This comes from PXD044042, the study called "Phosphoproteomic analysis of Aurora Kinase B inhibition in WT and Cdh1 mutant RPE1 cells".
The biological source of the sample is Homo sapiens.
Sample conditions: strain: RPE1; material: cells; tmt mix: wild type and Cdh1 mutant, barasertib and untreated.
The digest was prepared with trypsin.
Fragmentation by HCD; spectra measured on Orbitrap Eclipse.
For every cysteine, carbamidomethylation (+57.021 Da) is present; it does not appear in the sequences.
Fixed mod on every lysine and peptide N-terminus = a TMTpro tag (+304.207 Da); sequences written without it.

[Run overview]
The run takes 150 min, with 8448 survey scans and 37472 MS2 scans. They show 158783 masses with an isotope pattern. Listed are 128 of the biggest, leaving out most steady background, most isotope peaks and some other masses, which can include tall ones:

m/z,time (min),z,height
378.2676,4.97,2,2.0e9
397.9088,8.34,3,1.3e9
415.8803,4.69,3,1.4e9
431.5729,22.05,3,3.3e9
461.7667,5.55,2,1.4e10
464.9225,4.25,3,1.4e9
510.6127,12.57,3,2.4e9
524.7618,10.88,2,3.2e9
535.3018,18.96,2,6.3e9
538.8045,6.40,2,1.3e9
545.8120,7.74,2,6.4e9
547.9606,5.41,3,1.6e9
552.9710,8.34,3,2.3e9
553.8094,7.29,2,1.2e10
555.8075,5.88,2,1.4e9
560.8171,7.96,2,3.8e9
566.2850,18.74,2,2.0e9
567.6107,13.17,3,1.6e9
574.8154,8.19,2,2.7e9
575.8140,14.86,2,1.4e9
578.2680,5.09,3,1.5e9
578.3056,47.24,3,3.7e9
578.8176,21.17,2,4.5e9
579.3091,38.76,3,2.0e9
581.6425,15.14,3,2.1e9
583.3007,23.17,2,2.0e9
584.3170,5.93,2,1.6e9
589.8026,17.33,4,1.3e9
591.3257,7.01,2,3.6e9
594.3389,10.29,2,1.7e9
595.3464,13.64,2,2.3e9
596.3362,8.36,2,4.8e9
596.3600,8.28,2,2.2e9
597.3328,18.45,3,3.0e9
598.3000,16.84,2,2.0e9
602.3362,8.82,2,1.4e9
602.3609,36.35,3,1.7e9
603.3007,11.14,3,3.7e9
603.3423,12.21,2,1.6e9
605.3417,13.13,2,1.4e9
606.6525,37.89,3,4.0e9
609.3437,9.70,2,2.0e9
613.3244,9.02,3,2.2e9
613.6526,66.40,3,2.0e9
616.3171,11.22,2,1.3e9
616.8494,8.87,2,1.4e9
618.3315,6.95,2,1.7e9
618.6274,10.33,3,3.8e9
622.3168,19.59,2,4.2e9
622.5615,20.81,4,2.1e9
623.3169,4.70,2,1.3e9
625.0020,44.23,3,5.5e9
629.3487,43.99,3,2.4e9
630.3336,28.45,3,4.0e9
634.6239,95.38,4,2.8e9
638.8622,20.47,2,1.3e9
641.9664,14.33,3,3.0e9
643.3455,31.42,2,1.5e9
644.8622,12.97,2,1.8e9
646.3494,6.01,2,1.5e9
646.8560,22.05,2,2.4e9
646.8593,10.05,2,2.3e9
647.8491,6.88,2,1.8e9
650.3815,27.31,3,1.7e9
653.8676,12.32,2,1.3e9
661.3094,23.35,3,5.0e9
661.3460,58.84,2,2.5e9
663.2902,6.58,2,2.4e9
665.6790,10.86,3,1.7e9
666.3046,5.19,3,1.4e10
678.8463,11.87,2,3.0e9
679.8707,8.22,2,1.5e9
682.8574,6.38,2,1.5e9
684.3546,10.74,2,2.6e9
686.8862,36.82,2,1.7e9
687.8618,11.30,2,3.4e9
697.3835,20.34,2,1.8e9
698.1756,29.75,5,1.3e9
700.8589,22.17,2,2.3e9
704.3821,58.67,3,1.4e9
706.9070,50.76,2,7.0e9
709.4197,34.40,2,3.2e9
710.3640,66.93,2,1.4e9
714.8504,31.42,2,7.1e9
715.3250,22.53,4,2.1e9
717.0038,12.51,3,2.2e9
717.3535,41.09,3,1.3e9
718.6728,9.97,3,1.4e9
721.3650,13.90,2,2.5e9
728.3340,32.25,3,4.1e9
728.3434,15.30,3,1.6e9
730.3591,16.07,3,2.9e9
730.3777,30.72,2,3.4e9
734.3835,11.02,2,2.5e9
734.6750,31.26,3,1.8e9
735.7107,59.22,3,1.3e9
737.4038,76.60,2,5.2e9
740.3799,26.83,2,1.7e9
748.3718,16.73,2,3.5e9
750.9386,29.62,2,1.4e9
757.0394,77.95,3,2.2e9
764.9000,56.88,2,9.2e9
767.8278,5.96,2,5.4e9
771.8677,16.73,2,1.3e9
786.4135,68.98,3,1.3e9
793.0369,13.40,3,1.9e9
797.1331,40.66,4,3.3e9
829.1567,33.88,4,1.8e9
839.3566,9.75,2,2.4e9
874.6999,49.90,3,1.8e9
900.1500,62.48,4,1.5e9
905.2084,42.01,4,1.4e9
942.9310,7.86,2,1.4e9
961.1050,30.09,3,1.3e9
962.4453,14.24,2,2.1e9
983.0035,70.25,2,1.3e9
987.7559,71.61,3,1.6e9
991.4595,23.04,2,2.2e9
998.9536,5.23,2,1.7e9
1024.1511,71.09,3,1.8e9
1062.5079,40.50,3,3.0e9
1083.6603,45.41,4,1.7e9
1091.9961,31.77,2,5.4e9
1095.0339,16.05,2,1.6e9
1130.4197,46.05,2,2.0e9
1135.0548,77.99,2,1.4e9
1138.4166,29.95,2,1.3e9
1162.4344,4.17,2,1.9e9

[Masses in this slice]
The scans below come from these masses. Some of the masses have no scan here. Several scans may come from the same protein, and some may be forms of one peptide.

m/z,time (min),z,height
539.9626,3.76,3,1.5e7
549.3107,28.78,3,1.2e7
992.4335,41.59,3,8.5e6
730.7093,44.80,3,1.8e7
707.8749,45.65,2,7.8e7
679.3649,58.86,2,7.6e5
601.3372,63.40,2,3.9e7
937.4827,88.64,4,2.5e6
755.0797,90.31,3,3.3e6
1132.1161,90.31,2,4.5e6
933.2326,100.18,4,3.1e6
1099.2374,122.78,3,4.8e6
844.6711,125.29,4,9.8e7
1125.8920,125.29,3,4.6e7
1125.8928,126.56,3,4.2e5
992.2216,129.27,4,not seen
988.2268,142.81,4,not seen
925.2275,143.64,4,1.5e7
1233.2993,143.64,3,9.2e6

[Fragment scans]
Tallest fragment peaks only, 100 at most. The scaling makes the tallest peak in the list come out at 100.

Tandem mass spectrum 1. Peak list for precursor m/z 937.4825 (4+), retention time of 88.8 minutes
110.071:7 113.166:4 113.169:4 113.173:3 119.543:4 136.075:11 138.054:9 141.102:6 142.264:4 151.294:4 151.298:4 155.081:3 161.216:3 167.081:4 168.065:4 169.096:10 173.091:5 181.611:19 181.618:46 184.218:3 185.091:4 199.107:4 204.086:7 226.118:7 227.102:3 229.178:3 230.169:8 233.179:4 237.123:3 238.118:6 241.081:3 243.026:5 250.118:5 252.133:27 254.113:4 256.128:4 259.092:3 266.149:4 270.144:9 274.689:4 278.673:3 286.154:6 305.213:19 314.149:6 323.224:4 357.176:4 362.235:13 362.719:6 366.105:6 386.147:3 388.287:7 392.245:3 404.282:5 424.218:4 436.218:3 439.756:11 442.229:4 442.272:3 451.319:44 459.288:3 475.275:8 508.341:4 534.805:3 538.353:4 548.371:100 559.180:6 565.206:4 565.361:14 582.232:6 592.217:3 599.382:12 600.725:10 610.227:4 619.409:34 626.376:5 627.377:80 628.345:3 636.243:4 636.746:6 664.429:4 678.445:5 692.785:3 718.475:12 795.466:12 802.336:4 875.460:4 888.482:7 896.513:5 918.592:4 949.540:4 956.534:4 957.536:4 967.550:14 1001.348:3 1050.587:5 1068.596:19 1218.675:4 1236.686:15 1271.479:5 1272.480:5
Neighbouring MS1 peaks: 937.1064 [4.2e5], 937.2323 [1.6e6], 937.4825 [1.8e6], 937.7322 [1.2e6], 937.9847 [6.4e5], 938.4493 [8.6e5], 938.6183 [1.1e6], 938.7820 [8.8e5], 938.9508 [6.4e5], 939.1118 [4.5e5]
What each peak is:
mz,ion
548.371,y2
627.377,b4
451.319,y1
619.409,y3
252.133,internal-PAT-H2O
1068.596,b9
305.213,intact tag
1236.686,b11
967.550,b8
362.235,b1
718.475,y4
599.382,a4
795.466,b6
136.075,Imm-Y
169.096,internal-PA
270.144,internal-PAT
366.105,internal-PTS[+79.9663]
141.102,internal-PA-CO
238.118,internal-PSA-H2O
896.513,b7
1050.587,b9-H2O
173.091,internal-AT
918.592,y6
199.107,internal-TP
442.229,internal-PATAT
266.149,internal-PPA
256.128,internal-PSA
274.689,y2++
949.540,b8-H2O
167.081,internal-PS-H2O
357.176,internal-PSAT
1218.675,b11-H2O
610.227,internal-PTS[+79.9663]PF
185.091,internal-PS
155.081,internal-AT-H2O
459.288,b2
Peptide: GPPAPATATPAPTS[+79.9663]PFPSATAGSM[+15.9949]TYSLVAPK picked at isotope +1
Certainty: 35%
Competing matches: GPPAPATATPAPTSPFPSATAGSM[+15.9949]TY[+79.9663]SLVAPK picked at isotope +1 (confidence 20%); GPPAPATATPAPTSPFPS[+79.9663]ATAGSM[+15.9949]TYSLVAPK picked at isotope +1 (confidence 5%); GPPAPATATPAPTSPFPSATAGSM[+15.9949]T[+79.9663]YSLVAPK picked at isotope +1 (confidence 5%)
Positional isomers that this scan does not fully resolve.
Source protein: Protein capicua homolog (CIC, Q96RK0), if the peptide is right

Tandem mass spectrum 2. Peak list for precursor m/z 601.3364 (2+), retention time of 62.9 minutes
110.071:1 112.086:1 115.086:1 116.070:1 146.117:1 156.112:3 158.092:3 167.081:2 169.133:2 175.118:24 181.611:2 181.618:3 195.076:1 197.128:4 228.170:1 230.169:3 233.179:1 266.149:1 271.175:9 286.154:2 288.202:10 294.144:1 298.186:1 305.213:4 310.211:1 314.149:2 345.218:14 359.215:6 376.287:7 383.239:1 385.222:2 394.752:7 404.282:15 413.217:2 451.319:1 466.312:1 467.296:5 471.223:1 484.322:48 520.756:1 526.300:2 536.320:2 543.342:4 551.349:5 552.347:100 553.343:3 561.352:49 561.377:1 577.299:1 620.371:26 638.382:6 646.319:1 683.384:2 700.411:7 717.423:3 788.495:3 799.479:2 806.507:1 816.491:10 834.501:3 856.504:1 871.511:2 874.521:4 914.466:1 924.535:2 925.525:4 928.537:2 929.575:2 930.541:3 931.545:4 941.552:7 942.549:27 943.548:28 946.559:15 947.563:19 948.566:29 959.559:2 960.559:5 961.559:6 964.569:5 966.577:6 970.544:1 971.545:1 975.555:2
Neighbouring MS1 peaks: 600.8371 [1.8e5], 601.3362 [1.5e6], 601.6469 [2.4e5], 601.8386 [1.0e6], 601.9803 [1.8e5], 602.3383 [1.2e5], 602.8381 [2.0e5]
What each peak is:
mz,ion
552.347,prec-H3PO4++
484.322,y4
620.371,b3-H3PO4
175.118,y1
404.282,b1
816.491,b5-H3PO4
288.202,y2
271.175,y2-NH3
376.287,a1
700.411,y6-H3PO4
467.296,y4-NH3
551.349,b2
305.213,intact tag
197.128,internal-PV
717.423,b4-H3PO4
158.092,y1-NH3
553.343,y5-H3PO4
169.133,internal-PV-CO
929.575,b6-H3PO4
466.312,y4-H2O
310.211,internal-PVI
112.086,Imm-R-NH3
914.466,b5
Peptide: VFS[+79.9663]PVIR
Certainty: 99%
Competing matches: none close
Source protein: Protein capicua homolog (CIC, Q96RK0)

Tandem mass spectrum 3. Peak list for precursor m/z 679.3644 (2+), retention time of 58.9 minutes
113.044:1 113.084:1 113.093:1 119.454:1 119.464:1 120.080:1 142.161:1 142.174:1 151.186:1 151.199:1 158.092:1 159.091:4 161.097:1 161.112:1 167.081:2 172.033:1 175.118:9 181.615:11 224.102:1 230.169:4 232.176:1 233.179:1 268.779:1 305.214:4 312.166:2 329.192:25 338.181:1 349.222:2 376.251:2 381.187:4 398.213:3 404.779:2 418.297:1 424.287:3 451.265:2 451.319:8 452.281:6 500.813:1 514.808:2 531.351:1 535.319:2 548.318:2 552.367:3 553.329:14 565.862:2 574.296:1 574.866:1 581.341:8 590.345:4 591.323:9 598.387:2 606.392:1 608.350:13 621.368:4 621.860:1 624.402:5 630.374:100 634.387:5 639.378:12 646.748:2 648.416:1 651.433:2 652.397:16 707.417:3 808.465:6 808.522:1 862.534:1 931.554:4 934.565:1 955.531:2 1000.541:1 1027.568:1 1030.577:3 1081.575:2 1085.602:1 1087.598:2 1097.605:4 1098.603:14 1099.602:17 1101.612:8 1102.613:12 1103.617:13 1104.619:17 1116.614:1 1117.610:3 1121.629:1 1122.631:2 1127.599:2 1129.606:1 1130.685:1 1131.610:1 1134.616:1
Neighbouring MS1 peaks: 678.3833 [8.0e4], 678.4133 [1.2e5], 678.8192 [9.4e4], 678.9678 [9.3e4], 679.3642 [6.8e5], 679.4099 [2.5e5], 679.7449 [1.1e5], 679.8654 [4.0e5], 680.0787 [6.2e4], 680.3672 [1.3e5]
What each peak is:
mz,ion
630.374,prec-H3PO4++
329.192,y3
652.397,b3
553.329,b2
608.350,y6-H3PO4
175.118,y1
808.465,y8-H3PO4
452.281,b1
624.402,a3
634.387,b3-H2O
305.214,intact tag
931.554,b6-H3PO4
424.287,a1
707.417,y7-H3PO4
398.213,y4-H3PO4
535.319,b2-H2O
312.166,y3-NH3
862.534,b5
158.092,y1-NH3
120.080,Imm-F
Peptide: FTVPIS[+79.9663]PGR
Certainty: 99%
Competing matches: none close
Source protein: Protein capicua homolog (CIC, Q96RK0)

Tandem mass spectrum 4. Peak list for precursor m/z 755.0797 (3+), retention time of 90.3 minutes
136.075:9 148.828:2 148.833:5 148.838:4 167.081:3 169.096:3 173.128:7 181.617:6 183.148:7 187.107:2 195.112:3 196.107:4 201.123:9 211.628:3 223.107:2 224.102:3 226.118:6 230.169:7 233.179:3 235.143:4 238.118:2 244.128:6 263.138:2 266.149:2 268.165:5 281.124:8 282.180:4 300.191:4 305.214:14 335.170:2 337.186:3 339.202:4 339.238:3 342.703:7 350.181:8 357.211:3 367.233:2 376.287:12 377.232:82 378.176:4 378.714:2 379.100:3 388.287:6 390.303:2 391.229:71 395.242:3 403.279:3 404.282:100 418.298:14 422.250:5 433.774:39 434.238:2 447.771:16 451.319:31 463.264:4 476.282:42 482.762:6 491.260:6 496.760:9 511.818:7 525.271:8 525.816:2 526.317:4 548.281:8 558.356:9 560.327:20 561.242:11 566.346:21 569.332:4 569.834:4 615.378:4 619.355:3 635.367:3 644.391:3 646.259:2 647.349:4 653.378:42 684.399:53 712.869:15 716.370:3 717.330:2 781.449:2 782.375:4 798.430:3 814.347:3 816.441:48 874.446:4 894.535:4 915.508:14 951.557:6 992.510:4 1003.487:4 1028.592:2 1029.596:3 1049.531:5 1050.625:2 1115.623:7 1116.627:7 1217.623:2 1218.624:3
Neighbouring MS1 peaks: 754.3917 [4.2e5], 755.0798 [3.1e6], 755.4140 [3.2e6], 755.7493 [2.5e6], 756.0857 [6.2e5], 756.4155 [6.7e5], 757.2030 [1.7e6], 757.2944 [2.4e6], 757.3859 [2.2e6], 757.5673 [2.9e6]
What each peak is:
mz,ion
404.282,b1
684.399,b5-H3PO4
816.441,y4
653.378,y3
451.319,y1
566.346,y2
305.214,intact tag
915.508,y5
376.287,a1
136.075,Imm-Y
558.356,b3
1116.627,y7 isotope
1115.623,y7
226.118,internal-GVS-H2O
951.557,b8-H3PO4
244.128,internal-GVS
268.165,internal-PLG
1049.531,b8
894.535,b7-H3PO4
300.191,internal-VSL
992.510,b7
615.378,b4
782.375,b5
282.180,internal-VSL-H2O
798.430,y4-H2O
357.211,internal-LGVS
635.367,y3-H2O
1029.596,y6 isotope
379.100,internal-PGGS[+79.9663]
1218.624,b10-H2O isotope
1217.623,b10-H2O
781.449,b6-H3PO4
367.233,internal-PLGV
1050.625,b9-H3PO4
1028.592,y6
Peptide: VPGGS[+79.9663]PLGVSLVYSDK
Certainty: 99%
Competing matches: none close
Source protein: Protein capicua homolog (CIC, Q96RK0)

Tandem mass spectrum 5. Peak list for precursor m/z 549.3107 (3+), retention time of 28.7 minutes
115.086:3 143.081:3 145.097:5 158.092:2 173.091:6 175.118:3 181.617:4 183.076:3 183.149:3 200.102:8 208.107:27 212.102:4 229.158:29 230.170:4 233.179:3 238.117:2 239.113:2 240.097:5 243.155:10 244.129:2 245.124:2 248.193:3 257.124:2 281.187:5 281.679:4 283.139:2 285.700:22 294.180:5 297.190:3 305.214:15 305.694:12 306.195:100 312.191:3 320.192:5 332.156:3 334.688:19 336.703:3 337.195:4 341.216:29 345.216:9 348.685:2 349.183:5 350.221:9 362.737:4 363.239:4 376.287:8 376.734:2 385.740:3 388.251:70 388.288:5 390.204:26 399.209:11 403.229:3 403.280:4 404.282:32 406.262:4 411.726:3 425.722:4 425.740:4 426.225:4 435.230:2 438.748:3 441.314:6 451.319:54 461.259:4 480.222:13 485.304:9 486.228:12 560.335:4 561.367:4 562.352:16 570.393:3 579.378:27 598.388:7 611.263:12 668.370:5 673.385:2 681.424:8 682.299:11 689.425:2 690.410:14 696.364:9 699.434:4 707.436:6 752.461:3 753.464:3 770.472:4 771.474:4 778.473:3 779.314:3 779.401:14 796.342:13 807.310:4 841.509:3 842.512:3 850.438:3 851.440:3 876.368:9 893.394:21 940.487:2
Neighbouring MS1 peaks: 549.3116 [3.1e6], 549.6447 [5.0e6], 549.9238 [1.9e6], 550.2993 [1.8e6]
What each peak is:
mz,ion
451.319,y1
579.378,y2
562.352,y2-NH3
305.214,intact tag
690.410,y3-NH3
779.401,b4-H2O
486.228,b1
485.304,b2-H3PO4
696.364,b3
598.388,b3-H3PO4
707.436,y3
294.180,internal-PLT-H2O
668.370,a3
281.679,y2-NH3++
561.367,y2-H2O
699.434,b4-H3PO4
770.472,b5-H3PO4
778.473,y4
842.512,b6-H3PO4 isotope
841.509,b6-H3PO4
312.191,internal-PLT
850.438,b5-H2O
689.425,y3-H2O
244.129,internal-TAA
Peptide: T[+79.9663]PLTAAQQK
Certainty: 99%
Competing matches: none close
Source protein: Protein capicua homolog (CIC, Q96RK0)

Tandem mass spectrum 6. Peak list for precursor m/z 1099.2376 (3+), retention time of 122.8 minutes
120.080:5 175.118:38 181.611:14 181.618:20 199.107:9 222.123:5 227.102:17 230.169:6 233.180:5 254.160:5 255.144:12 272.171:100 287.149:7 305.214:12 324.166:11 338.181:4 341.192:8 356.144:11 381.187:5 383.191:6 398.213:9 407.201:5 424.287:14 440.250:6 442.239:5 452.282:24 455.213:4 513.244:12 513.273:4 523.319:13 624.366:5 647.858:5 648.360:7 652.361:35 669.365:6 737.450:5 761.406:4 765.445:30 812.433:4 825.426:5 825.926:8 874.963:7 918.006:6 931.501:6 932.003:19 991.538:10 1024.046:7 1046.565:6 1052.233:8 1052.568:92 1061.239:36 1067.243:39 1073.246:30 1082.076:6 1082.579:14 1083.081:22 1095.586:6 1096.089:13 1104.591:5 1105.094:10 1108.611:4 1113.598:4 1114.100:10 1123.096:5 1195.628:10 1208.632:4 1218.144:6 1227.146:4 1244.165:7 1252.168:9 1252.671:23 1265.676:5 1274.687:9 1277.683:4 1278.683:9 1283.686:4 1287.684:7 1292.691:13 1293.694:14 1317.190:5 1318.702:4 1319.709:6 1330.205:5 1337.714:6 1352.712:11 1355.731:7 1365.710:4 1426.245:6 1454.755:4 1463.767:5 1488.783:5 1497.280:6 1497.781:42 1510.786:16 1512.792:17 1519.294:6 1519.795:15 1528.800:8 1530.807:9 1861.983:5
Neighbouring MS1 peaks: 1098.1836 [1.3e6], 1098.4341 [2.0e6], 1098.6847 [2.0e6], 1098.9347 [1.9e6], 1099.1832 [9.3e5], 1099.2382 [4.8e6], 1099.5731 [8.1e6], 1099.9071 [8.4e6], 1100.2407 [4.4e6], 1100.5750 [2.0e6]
What each peak is:
mz,ion
272.171,y2
175.118,y1
652.361,b3
765.445,b4
452.282,b1
424.287,a1
523.319,b2
255.144,y2-NH3
305.214,intact tag
356.144,internal-PEE
1114.100,b17-H2O++ isotope
991.538,b6
825.926,b11++ isotope
341.192,y3-H3PO4
648.360,b8++ isotope
874.963,b12++
931.501,b13++
383.191,internal-PSPT
440.250,internal-PTLQ
1463.767,b24-H3PO4++
825.426,b11++
624.366,a3
1861.983,b13
737.450,a4
647.858,b8++
254.160,y2-H2O
120.080,Imm-F
442.239,y4-H3PO4
455.213,internal-PEEV
1277.683,b8-NH3
1113.598,b17-H2O++
513.273,y5-H3PO4
Peptide: FAELPEFRPEEVLPSPTLQSLATS[+79.9663]PR
Certainty: 98%
Competing matches: none close
Source protein: Protein capicua homolog (CIC, Q96RK0)

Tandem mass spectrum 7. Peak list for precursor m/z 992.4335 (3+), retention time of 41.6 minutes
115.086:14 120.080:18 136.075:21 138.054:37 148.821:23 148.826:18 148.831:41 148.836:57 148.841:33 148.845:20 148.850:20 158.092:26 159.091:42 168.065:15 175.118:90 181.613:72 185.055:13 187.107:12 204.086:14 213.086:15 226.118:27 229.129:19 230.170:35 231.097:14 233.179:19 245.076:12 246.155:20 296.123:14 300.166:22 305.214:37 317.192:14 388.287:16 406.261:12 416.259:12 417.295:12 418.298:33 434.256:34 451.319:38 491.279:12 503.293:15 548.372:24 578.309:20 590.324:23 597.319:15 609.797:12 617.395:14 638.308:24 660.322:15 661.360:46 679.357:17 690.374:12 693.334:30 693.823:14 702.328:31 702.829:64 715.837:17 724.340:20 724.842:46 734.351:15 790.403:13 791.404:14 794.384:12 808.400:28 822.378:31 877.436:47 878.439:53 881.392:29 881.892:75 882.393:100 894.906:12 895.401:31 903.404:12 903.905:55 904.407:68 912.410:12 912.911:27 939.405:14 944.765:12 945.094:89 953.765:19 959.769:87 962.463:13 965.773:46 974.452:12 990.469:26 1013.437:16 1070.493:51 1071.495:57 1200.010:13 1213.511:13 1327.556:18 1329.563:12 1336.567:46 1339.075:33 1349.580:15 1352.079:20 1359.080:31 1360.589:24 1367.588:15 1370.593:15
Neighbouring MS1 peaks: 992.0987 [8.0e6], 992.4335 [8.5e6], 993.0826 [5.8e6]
What each peak is:
mz,ion
175.118,y1
904.407,y17-H3PO4++ 2nd isotope
1071.495,b7 isotope
903.905,y17-H3PO4++ isotope
878.439,y9 isotope
1070.493,b7
877.436,y9
724.842,y14-H3PO4++ isotope
661.360,y7
159.091,Imm-W
305.214,intact tag
434.256,b1
808.400,b5
158.092,y1-NH3
590.324,y6
300.166,y3-NH3
246.155,y2
724.340,y14-H3PO4++
578.309,b3
229.129,y2-NH3
120.080,Imm-F
679.357,b4
503.293,y5
791.404,y8 isotope
317.192,y3
790.403,y8
406.261,a1
491.279,b2
416.259,y4
903.404,y17-H3PO4++
974.452,y10-H2O
Peptide: EGSTEFDWGDETS[+79.9663]RDSEASSVAAR picked at isotope +2
Certainty: 60%
Competing matches: EGSTEFDWGDET[+79.9663]SRDSEASSVAAR picked at isotope +2 (confidence 35%); EGSTEFDWGDETSRDS[+79.9663]EASSVAAR picked at isotope +2 (confidence 5%)
Positional isomers that this scan does not fully resolve.
Source protein: Protein capicua homolog (CIC, Q96RK0)

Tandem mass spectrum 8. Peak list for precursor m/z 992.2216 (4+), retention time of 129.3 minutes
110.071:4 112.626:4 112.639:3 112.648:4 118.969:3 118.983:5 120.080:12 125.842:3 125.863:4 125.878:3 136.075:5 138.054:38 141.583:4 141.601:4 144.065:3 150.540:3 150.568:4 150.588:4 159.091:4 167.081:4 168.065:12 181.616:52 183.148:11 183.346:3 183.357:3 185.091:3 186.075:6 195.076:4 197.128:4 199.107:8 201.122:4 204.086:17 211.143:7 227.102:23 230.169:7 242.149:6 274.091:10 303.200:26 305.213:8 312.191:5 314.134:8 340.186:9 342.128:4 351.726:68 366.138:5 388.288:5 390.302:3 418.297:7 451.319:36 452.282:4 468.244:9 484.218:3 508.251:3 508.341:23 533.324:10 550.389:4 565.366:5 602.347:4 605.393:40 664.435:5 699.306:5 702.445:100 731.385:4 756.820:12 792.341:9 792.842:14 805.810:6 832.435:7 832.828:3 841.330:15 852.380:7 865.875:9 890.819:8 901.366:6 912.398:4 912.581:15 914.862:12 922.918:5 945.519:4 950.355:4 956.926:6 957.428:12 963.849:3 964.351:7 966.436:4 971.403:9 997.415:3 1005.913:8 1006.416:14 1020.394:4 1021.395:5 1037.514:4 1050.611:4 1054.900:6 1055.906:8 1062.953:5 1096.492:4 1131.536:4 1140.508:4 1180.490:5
What each peak is:
mz,ion
702.445,y4
351.726,y4++
605.393,y3
451.319,y1
303.200,y3++
227.102,internal-PE
508.341,y2
912.581,y6
841.330,b12-H3PO4++
120.080,Imm-F
914.862,b13-H3PO4++
183.148,internal-LP-CO
533.324,b2
971.403,b14-H3PO4++
468.244,internal-PEIQ
340.186,internal-PEI
305.213,intact tag
314.134,internal-SPE
199.107,internal-PE-CO
832.435,b5-H3PO4
211.143,internal-LP
418.297,b1
805.810,b11-H3PO4++
242.149,internal-IQ
1054.900,b15-H2O++
1020.394,b14++
167.081,internal-SP-H2O
731.385,b4-H3PO4
602.347,b3-H3PO4
201.122,internal-LS
110.071,Imm-H
452.282,internal-IQLP
912.398,b5-H2O
185.091,internal-SP
963.849,b13++
390.302,a1
Peptide: LDS[+79.9663]ETES[+79.9663]DHDDAFLSIM[+15.9949]SPEIQLPLPPGK
Certainty: 85%
Competing matches: LDSET[+79.9663]ES[+79.9663]DHDDAFLSIM[+15.9949]SPEIQLPLPPGK (confidence 5%); LDS[+79.9663]ET[+79.9663]ESDHDDAFLSIM[+15.9949]SPEIQLPLPPGK (confidence 5%)
Positional isomers that this scan does not fully resolve.
Source protein: Protein capicua homolog (CIC, Q96RK0)

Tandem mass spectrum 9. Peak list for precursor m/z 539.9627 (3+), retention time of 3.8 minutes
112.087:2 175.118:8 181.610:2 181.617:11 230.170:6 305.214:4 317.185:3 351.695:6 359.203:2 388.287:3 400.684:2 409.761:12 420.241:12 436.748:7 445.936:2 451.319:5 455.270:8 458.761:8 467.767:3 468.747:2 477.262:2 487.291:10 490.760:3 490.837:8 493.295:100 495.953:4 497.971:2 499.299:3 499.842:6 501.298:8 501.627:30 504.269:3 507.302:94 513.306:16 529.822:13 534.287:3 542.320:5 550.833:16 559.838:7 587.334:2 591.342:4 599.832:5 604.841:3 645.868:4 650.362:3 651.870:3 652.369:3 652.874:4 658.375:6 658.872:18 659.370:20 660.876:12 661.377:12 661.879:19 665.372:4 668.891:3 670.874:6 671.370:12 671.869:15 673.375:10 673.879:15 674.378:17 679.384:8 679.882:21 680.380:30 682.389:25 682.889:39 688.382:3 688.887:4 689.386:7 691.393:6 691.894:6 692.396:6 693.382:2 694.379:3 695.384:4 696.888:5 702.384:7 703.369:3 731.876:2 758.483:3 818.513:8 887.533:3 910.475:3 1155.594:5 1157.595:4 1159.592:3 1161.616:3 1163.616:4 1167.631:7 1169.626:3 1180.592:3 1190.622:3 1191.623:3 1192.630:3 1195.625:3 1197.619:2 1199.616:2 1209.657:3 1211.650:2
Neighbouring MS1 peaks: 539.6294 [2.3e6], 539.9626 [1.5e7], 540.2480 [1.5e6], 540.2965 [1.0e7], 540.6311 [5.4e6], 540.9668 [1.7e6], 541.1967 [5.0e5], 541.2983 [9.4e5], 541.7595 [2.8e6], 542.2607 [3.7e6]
What each peak is:
mz,ion
507.302,prec-H3PO4+++
550.833,y7-H3PO4++
409.761,y4++
420.241,b1
818.513,y4
175.118,y1
702.384,b4-H3PO4
351.695,b4-H3PO4++
305.214,intact tag
317.185,b3++
534.287,prec-NH3+++
887.533,y5-H3PO4
112.087,Imm-R-NH3
477.262,b2
400.684,b4++
Peptide: DGRS[+79.9663]PNKR
Certainty: 99%
Competing matches: none close
Source protein: Protein capicua homolog (CIC, Q96RK0)

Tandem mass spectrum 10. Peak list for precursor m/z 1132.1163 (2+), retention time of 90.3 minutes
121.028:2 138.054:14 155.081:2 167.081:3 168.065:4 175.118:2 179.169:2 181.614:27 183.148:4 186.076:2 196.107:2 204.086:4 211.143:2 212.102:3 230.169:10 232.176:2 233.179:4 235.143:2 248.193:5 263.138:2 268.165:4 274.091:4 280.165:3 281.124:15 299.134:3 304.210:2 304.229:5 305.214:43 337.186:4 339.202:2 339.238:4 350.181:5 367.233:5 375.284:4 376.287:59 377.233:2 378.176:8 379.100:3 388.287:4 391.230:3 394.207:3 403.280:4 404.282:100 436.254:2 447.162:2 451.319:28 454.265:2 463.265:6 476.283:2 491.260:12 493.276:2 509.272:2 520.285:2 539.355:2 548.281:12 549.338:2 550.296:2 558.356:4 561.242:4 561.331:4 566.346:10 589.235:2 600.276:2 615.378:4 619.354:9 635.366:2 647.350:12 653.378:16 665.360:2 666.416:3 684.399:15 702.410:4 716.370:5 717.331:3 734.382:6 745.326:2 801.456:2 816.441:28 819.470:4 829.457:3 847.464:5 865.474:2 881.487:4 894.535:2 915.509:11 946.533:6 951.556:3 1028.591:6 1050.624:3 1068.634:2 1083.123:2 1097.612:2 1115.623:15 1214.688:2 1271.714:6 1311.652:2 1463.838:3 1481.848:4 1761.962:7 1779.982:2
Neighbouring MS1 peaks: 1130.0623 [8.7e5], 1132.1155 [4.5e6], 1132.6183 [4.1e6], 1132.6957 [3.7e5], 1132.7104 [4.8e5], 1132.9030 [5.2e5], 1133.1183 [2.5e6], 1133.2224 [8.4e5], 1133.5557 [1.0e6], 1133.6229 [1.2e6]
Same neutral mass as scan 4, in a different charge state and at about the same time. The peaks in common include that scan's b4, y1, y2, y3, y4, y5, y6 and y7.
What each peak is:
mz,ion
404.282,b1
376.287,a1
305.214,intact tag
451.319,y1
816.441,y4
653.378,y3
1115.623,y7
684.399,b5-H3PO4
915.509,y5
566.346,y2
1761.962,y15-H3PO4
1271.714,y9
1028.591,y6
367.233,internal-PLGV
268.165,internal-PLG
183.148,internal-PL-CO
615.378,b4
881.487,y15-H3PO4++
558.356,b3
1481.848,y11
1050.624,b9-H3PO4
212.102,internal-PGG
379.100,internal-PGGS[+79.9663]
1463.838,y11-H2O
951.556,b8-H3PO4
454.265,internal-PLGVS
894.535,b7-H3PO4
1214.688,y8
211.143,internal-PL
263.138,internal-VY
1083.123,prec-H3PO4++
1097.612,y7-H2O
589.235,internal-PGGS[+79.9663]PL
155.081,internal-PG
235.143,internal-VY-CO
635.366,y3-H2O
Peptide: VPGGS[+79.9663]PLGVSLVYSDK
Certainty: 99%
Competing matches: none close
Source protein: Protein capicua homolog (CIC, Q96RK0)

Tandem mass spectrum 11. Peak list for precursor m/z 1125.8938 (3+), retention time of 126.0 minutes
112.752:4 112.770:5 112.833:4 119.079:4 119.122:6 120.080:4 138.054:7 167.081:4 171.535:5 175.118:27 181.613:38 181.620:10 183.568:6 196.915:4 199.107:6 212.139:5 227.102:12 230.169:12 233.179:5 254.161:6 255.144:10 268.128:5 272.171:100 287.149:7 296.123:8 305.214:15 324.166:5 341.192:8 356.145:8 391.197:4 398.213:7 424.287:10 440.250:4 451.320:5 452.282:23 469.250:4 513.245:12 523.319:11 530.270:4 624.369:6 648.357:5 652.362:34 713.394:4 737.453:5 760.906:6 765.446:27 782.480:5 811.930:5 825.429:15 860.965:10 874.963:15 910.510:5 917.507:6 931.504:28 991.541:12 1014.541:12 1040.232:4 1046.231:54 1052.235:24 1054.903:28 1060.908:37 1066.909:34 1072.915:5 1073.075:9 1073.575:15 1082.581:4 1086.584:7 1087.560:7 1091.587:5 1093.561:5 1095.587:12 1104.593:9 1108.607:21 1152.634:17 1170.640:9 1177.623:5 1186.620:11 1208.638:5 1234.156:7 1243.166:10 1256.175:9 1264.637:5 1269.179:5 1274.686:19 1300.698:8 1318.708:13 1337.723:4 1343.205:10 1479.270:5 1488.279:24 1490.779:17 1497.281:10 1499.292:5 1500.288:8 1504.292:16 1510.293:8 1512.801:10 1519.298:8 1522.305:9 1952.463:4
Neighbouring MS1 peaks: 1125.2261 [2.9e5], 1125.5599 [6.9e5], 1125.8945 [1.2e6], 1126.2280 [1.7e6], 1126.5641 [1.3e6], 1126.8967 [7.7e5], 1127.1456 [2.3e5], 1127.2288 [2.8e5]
Against scan 6, this peptide measures about 79.97 Da heavier. The peaks in common include that scan's b3, b4, b6, b11++, b12++, b13++, y1 and y2.
What each peak is:
mz,ion
272.171,y2
652.362,b3
931.504,b13++
765.446,b4
175.118,y1
452.282,b1
1152.634,y11-H3PO4
825.429,b11++
305.214,intact tag
874.963,b12++
1014.541,b15-H3PO4++
991.541,b6
523.319,b2
255.144,y2-NH3
424.287,a1
341.192,y3-H3PO4
356.145,internal-PEE
1234.156,b19-H3PO4++
760.906,b10++
254.161,y2-H2O
624.369,a3
737.453,a4
530.270,internal-PEFR
120.080,Imm-F
440.250,internal-PTLQ
713.394,y7-H3PO4
Peptide: FAELPEFRPEEVLPS[+79.9663]PTLQSLATS[+79.9663]PR
Certainty: 95%
Competing matches: none close
Source protein: Protein capicua homolog (CIC, Q96RK0)

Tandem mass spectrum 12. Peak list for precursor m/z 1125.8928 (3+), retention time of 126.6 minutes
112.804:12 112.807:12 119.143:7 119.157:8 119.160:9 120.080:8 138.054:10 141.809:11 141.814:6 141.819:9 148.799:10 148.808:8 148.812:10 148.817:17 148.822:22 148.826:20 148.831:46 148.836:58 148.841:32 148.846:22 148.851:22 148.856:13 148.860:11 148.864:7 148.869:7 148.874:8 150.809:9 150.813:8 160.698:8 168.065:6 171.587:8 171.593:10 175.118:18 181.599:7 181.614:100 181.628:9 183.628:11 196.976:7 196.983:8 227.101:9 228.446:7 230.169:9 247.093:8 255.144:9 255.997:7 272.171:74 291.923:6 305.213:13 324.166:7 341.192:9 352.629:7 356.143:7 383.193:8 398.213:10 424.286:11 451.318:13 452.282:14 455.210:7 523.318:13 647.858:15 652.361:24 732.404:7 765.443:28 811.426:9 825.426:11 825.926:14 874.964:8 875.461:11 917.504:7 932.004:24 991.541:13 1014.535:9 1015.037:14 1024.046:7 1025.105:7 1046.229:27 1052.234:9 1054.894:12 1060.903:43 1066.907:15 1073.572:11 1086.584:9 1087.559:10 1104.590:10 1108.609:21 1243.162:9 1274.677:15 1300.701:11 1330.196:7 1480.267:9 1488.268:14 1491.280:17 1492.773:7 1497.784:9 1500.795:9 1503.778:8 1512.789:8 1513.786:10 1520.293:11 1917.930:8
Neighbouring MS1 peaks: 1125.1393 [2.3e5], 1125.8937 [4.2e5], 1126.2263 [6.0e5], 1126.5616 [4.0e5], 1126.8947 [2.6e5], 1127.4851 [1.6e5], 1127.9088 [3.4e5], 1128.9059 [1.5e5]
What each peak is:
mz,ion
272.171,y2
765.443,b4
652.361,b3
175.118,y1
647.858,b8++
452.282,b1
1015.037,b15-H3PO4++ isotope
825.926,b11++ isotope
991.541,b6
305.213,intact tag
523.318,b2
424.286,a1
875.461,b12++ isotope
825.426,b11++
341.192,y3-H3PO4
1014.535,b15-H3PO4++
255.144,y2-NH3
120.080,Imm-F
1503.778,b10-NH3
874.964,b12++
Peptide: FAELPEFRPEEVLPS[+79.9663]PTLQSLATS[+79.9663]PR
Certainty: 45%
Competing matches: FAELPEFRPEEVLPSPTLQSLAT[+79.9663]S[+79.9663]PR (confidence 20%); FAELPEFRPEEVLPSPTLQS[+79.9663]LATS[+79.9663]PR (confidence 15%)
Positional isomers that this scan does not fully resolve.
Source protein: Protein capicua homolog (CIC, Q96RK0), if the peptide is right

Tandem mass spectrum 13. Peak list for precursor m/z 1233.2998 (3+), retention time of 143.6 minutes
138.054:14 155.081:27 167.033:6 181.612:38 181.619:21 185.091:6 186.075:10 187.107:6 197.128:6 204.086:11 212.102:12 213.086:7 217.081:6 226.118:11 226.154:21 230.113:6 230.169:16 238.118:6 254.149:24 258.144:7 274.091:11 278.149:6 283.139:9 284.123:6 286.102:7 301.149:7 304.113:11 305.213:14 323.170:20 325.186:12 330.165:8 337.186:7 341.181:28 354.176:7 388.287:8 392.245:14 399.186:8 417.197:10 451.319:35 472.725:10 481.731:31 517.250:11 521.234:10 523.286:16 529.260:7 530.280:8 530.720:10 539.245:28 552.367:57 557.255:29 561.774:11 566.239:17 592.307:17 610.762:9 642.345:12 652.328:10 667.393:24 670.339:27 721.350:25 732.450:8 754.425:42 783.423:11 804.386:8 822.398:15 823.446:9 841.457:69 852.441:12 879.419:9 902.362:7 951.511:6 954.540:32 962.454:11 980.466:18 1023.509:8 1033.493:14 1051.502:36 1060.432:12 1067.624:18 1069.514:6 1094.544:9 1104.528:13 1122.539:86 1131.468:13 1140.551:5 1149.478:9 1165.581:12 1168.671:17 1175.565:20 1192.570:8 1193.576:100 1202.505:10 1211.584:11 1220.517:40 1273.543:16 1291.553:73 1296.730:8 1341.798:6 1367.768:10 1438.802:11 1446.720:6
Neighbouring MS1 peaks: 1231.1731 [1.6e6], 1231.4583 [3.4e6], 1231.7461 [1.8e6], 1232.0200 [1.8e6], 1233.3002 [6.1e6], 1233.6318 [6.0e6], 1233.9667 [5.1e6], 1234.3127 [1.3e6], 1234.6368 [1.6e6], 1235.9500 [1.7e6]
What each peak is:
mz,ion
1193.576,b10-H3PO4
1122.539,b9-H3PO4
1291.553,b10
841.457,y5
552.367,y2
754.425,y4
1220.517,b9
1051.502,b8-H3PO4
451.319,y1
954.540,y6
557.255,internal-PGVSSE
341.181,internal-PGVS
155.081,internal-PG
721.350,b4-H3PO4
667.393,y3
254.149,internal-PGV
980.466,b7-H3PO4
1067.624,y7
592.307,b3-H3PO4
1168.671,y8
523.286,b2
1273.543,b10-H2O
822.398,b5-H3PO4
392.245,b1
305.213,intact tag
1131.468,b8-H2O
212.102,internal-QT-H2O
1060.432,b7-H2O
325.186,internal-APGV
1438.802,y11
226.118,internal-APG
304.113,internal-SSE
1367.768,y10
417.197,internal-SSEL
1202.505,b9-H2O
823.446,y5-H2O
283.139,internal-AQT-H2O
879.419,b6-H3PO4
1149.478,b8
330.165,internal-SEL
1296.730,y9
286.102,internal-SSE-H2O
258.144,internal-SVA
902.362,b5-H2O
301.149,internal-AQT
230.113,internal-QT
187.107,internal-VS
217.081,internal-SE
1446.720,b13-H3PO4
Peptide: SMS[+79.9663]ETGTAAAPGVSSELLSVAAQTLLSSDTK
Certainty: 95%
Competing matches: none close
Source protein: Protein capicua homolog (CIC, Q96RK0)

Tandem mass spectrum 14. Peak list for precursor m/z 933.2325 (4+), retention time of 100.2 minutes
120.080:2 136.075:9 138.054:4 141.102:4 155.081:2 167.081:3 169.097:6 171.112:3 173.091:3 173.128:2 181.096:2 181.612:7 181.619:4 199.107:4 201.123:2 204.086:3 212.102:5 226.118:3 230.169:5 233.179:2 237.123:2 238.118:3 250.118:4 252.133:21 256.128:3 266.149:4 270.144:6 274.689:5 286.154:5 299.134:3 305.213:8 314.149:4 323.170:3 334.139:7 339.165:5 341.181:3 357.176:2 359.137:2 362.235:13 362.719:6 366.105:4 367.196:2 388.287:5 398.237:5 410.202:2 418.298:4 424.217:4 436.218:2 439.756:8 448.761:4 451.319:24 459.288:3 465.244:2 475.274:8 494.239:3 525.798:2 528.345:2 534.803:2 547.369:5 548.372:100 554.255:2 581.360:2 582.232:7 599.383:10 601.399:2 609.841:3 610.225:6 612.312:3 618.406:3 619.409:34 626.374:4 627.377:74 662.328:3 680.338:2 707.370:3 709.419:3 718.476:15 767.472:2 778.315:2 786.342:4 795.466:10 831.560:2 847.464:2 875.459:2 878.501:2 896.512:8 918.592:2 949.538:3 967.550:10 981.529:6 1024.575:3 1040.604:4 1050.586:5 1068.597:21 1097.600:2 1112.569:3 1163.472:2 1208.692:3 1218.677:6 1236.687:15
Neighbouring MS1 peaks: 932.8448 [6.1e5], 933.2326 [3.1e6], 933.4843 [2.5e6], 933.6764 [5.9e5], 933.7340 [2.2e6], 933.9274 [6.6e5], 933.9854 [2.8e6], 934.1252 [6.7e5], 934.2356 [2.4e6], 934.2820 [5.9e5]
What each peak is:
mz,ion
548.372,y2
627.377,b4
619.409,y3
451.319,y1
1068.597,b9
252.133,internal-PAT-H2O
718.476,y4
1236.687,b11
362.235,b1
967.550,b8
599.383,a4
795.466,b6
136.075,Imm-Y
896.512,b7
305.213,intact tag
270.144,internal-PAT
169.097,internal-PA
610.225,internal-PTS[+79.9663]PF
1218.677,b11-H2O
1050.586,b9-H2O
274.689,y2++
141.102,internal-PA-CO
1040.604,a9
366.105,internal-PTS[+79.9663]
266.149,internal-PPA
199.107,internal-TP
459.288,b2
173.091,internal-AT
341.181,internal-APAT
1208.692,a11
256.128,internal-PSA
238.118,internal-PSA-H2O
949.538,b8-H2O
171.112,internal-VA
155.081,internal-AT-H2O
357.176,internal-PSAT
767.472,a6
181.096,internal-TP-H2O
367.196,internal-TPAP
878.501,b7-H2O
831.560,y5
528.345,a3
120.080,Imm-F
918.592,y6
601.399,y3-H2O
201.123,internal-SL
173.128,internal-SL-CO
Peptide: GPPAPATATPAPTS[+79.9663]PFPSATAGSMTYSLVAPK
Certainty: 40%
Competing matches: GPPAPATATPAPTSPFPSATAGSMTY[+79.9663]SLVAPK (confidence 10%); GPPAPATATPAPTSPFPSATAGS[+79.9663]MTYSLVAPK (confidence 10%); GPPAPATATPAPTSPFPS[+79.9663]ATAGSMTYSLVAPK (confidence 10%)
Positional isomers that this scan does not fully resolve.
Source protein: Protein capicua homolog (CIC, Q96RK0), if the peptide is right

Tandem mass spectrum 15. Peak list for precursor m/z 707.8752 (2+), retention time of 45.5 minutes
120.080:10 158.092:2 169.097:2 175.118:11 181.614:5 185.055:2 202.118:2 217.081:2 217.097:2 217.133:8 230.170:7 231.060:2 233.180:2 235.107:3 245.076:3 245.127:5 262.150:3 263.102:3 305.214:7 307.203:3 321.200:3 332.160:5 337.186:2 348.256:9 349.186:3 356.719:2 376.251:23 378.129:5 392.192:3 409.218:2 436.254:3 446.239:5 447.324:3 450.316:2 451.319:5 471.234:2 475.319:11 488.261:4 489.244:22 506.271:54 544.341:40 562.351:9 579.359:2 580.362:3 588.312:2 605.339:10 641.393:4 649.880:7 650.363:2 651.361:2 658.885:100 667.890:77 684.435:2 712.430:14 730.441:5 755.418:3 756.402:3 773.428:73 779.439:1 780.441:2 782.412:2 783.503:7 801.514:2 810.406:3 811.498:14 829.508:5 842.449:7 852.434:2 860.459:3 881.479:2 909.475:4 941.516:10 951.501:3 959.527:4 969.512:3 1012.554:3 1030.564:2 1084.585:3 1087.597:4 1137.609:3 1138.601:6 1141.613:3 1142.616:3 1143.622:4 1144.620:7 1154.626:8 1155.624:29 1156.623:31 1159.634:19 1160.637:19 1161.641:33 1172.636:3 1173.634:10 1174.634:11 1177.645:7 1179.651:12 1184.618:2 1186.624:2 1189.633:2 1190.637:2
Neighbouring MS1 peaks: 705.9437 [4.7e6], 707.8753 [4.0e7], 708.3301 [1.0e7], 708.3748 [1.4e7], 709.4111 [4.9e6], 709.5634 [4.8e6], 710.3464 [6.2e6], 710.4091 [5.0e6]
What each peak is:
mz,ion
658.885,prec-H3PO4++
773.428,y7
506.271,y4
544.341,b3-H3PO4
376.251,b1
489.244,y4-NH3
811.498,b6-H3PO4
712.430,b5-H3PO4
175.118,y1
475.319,b2
120.080,Imm-F
605.339,y5
941.516,y9-H3PO4
348.256,a1
305.214,intact tag
842.449,y8-H3PO4
245.127,y2-NH3
332.160,internal-PFS
488.261,y4-H2O
641.393,b4-H3PO4
909.475,b6
810.406,b5
235.107,internal-FS
262.150,y2
755.418,y7-H2O
447.324,a2
392.192,y3-NH3
756.402,y7-NH3
881.479,a6
588.312,y5-NH3
217.097,internal-FS-H2O
169.097,internal-PA
782.412,a5
158.092,y1-NH3
409.218,y3
Peptide: AVS[+79.9663]PAVPFSR
Certainty: 99%
Competing matches: none close
Source protein: Protein capicua homolog (CIC, Q96RK0)

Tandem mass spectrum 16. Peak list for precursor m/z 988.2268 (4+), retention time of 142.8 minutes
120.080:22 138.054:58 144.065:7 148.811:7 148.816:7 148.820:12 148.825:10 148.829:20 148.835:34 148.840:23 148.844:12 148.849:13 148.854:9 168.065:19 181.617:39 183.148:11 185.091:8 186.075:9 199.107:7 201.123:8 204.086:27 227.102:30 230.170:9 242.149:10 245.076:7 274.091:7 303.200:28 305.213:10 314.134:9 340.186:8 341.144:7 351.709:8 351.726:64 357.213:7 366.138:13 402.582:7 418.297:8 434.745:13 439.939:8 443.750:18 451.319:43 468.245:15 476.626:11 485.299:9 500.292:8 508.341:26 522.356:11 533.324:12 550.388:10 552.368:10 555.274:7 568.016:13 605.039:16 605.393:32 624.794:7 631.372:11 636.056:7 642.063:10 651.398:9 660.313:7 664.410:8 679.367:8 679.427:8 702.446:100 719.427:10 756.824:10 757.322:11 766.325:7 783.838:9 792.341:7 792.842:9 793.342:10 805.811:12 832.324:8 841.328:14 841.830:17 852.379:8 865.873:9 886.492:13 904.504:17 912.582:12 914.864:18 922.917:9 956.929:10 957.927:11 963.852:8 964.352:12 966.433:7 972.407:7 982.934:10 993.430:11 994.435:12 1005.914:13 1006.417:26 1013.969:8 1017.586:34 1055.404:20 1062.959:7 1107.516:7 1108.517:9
What each peak is:
mz,ion
702.446,y4
351.726,y4++
451.319,y1
605.393,y3
303.200,y3++
508.341,y2
120.080,Imm-F
914.864,b13-H3PO4++
841.830,b12-H3PO4++ isotope
468.245,internal-PEIQ
841.328,b12-H3PO4++
964.352,b13++ isotope
805.811,b11-H3PO4++
912.582,y6
533.324,b2
305.213,intact tag
314.134,internal-SPE
418.297,b1
963.852,b13++
340.186,internal-PEI
Peptide: LDS[+79.9663]ETES[+79.9663]DHDDAFLSIMSPEIQLPLPPGK
Certainty: 40%
Competing matches: LDS[+79.9663]ET[+79.9663]ESDHDDAFLSIMSPEIQLPLPPGK (confidence 35%); LDSET[+79.9663]ES[+79.9663]DHDDAFLSIMSPEIQLPLPPGK (confidence 20%)
Positional isomers that this scan does not fully resolve.
Source protein: Protein capicua homolog (CIC, Q96RK0)

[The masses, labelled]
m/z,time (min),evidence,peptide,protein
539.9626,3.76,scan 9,DGRS[+79.9663]PNKR,CIC
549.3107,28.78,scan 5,T[+79.9663]PLTAAQQK,CIC
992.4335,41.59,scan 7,EGSTEFDWGDETS[+79.9663]RDSEASSVAAR picked at isotope +2 (site uncertain),CIC
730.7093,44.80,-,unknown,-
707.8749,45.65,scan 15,AVS[+79.9663]PAVPFSR,CIC
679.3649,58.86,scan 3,FTVPIS[+79.9663]PGR,CIC
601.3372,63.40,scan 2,VFS[+79.9663]PVIR,CIC
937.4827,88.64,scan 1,GPPAPATATPAPTS[+79.9663]PFPSATAGSM[+15.9949]TYSLVAPK picked at isotope +1 (only a guess),"CIC, if the peptide is right"
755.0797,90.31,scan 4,VPGGS[+79.9663]PLGVSLVYSDK,CIC
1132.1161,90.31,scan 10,VPGGS[+79.9663]PLGVSLVYSDK,CIC
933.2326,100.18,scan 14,GPPAPATATPAPTS[+79.9663]PFPSATAGSMTYSLVAPK (only a guess),"CIC, if the peptide is right"
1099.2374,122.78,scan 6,FAELPEFRPEEVLPSPTLQSLATS[+79.9663]PR,CIC
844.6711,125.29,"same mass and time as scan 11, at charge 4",FAELPEFRPEEVLPS[+79.9663]PTLQSLATS[+79.9663]PR,CIC
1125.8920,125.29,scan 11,FAELPEFRPEEVLPS[+79.9663]PTLQSLATS[+79.9663]PR,CIC
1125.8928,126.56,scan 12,FAELPEFRPEEVLPS[+79.9663]PTLQSLATS[+79.9663]PR (only a guess),"CIC, if the peptide is right"
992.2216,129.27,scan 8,LDS[+79.9663]ETES[+79.9663]DHDDAFLSIM[+15.9949]SPEIQLPLPPGK (site uncertain),CIC
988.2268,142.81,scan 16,LDS[+79.9663]ETES[+79.9663]DHDDAFLSIMSPEIQLPLPPGK (site uncertain),CIC
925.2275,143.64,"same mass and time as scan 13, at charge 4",SMS[+79.9663]ETGTAAAPGVSSELLSVAAQTLLSSDTK,CIC
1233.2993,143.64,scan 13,SMS[+79.9663]ETGTAAAPGVSSELLSVAAQTLLSSDTK,CIC

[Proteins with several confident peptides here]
- Scans 2, 3, 4, 5, 6, 7, 8, 9, 10, 11, 13, 15 and 16: 10 peptides of Protein capicua homolog (CIC, Q96RK0). These scans cover residues 472-480, 553-576, 705-713, 766-775, 1049-1077, 1097-1104, 1208-1238, 1403-1409, 1626-1641 and 2268-2293 of its 2517 residues. Scans 1, 12 and 14 may belong here too.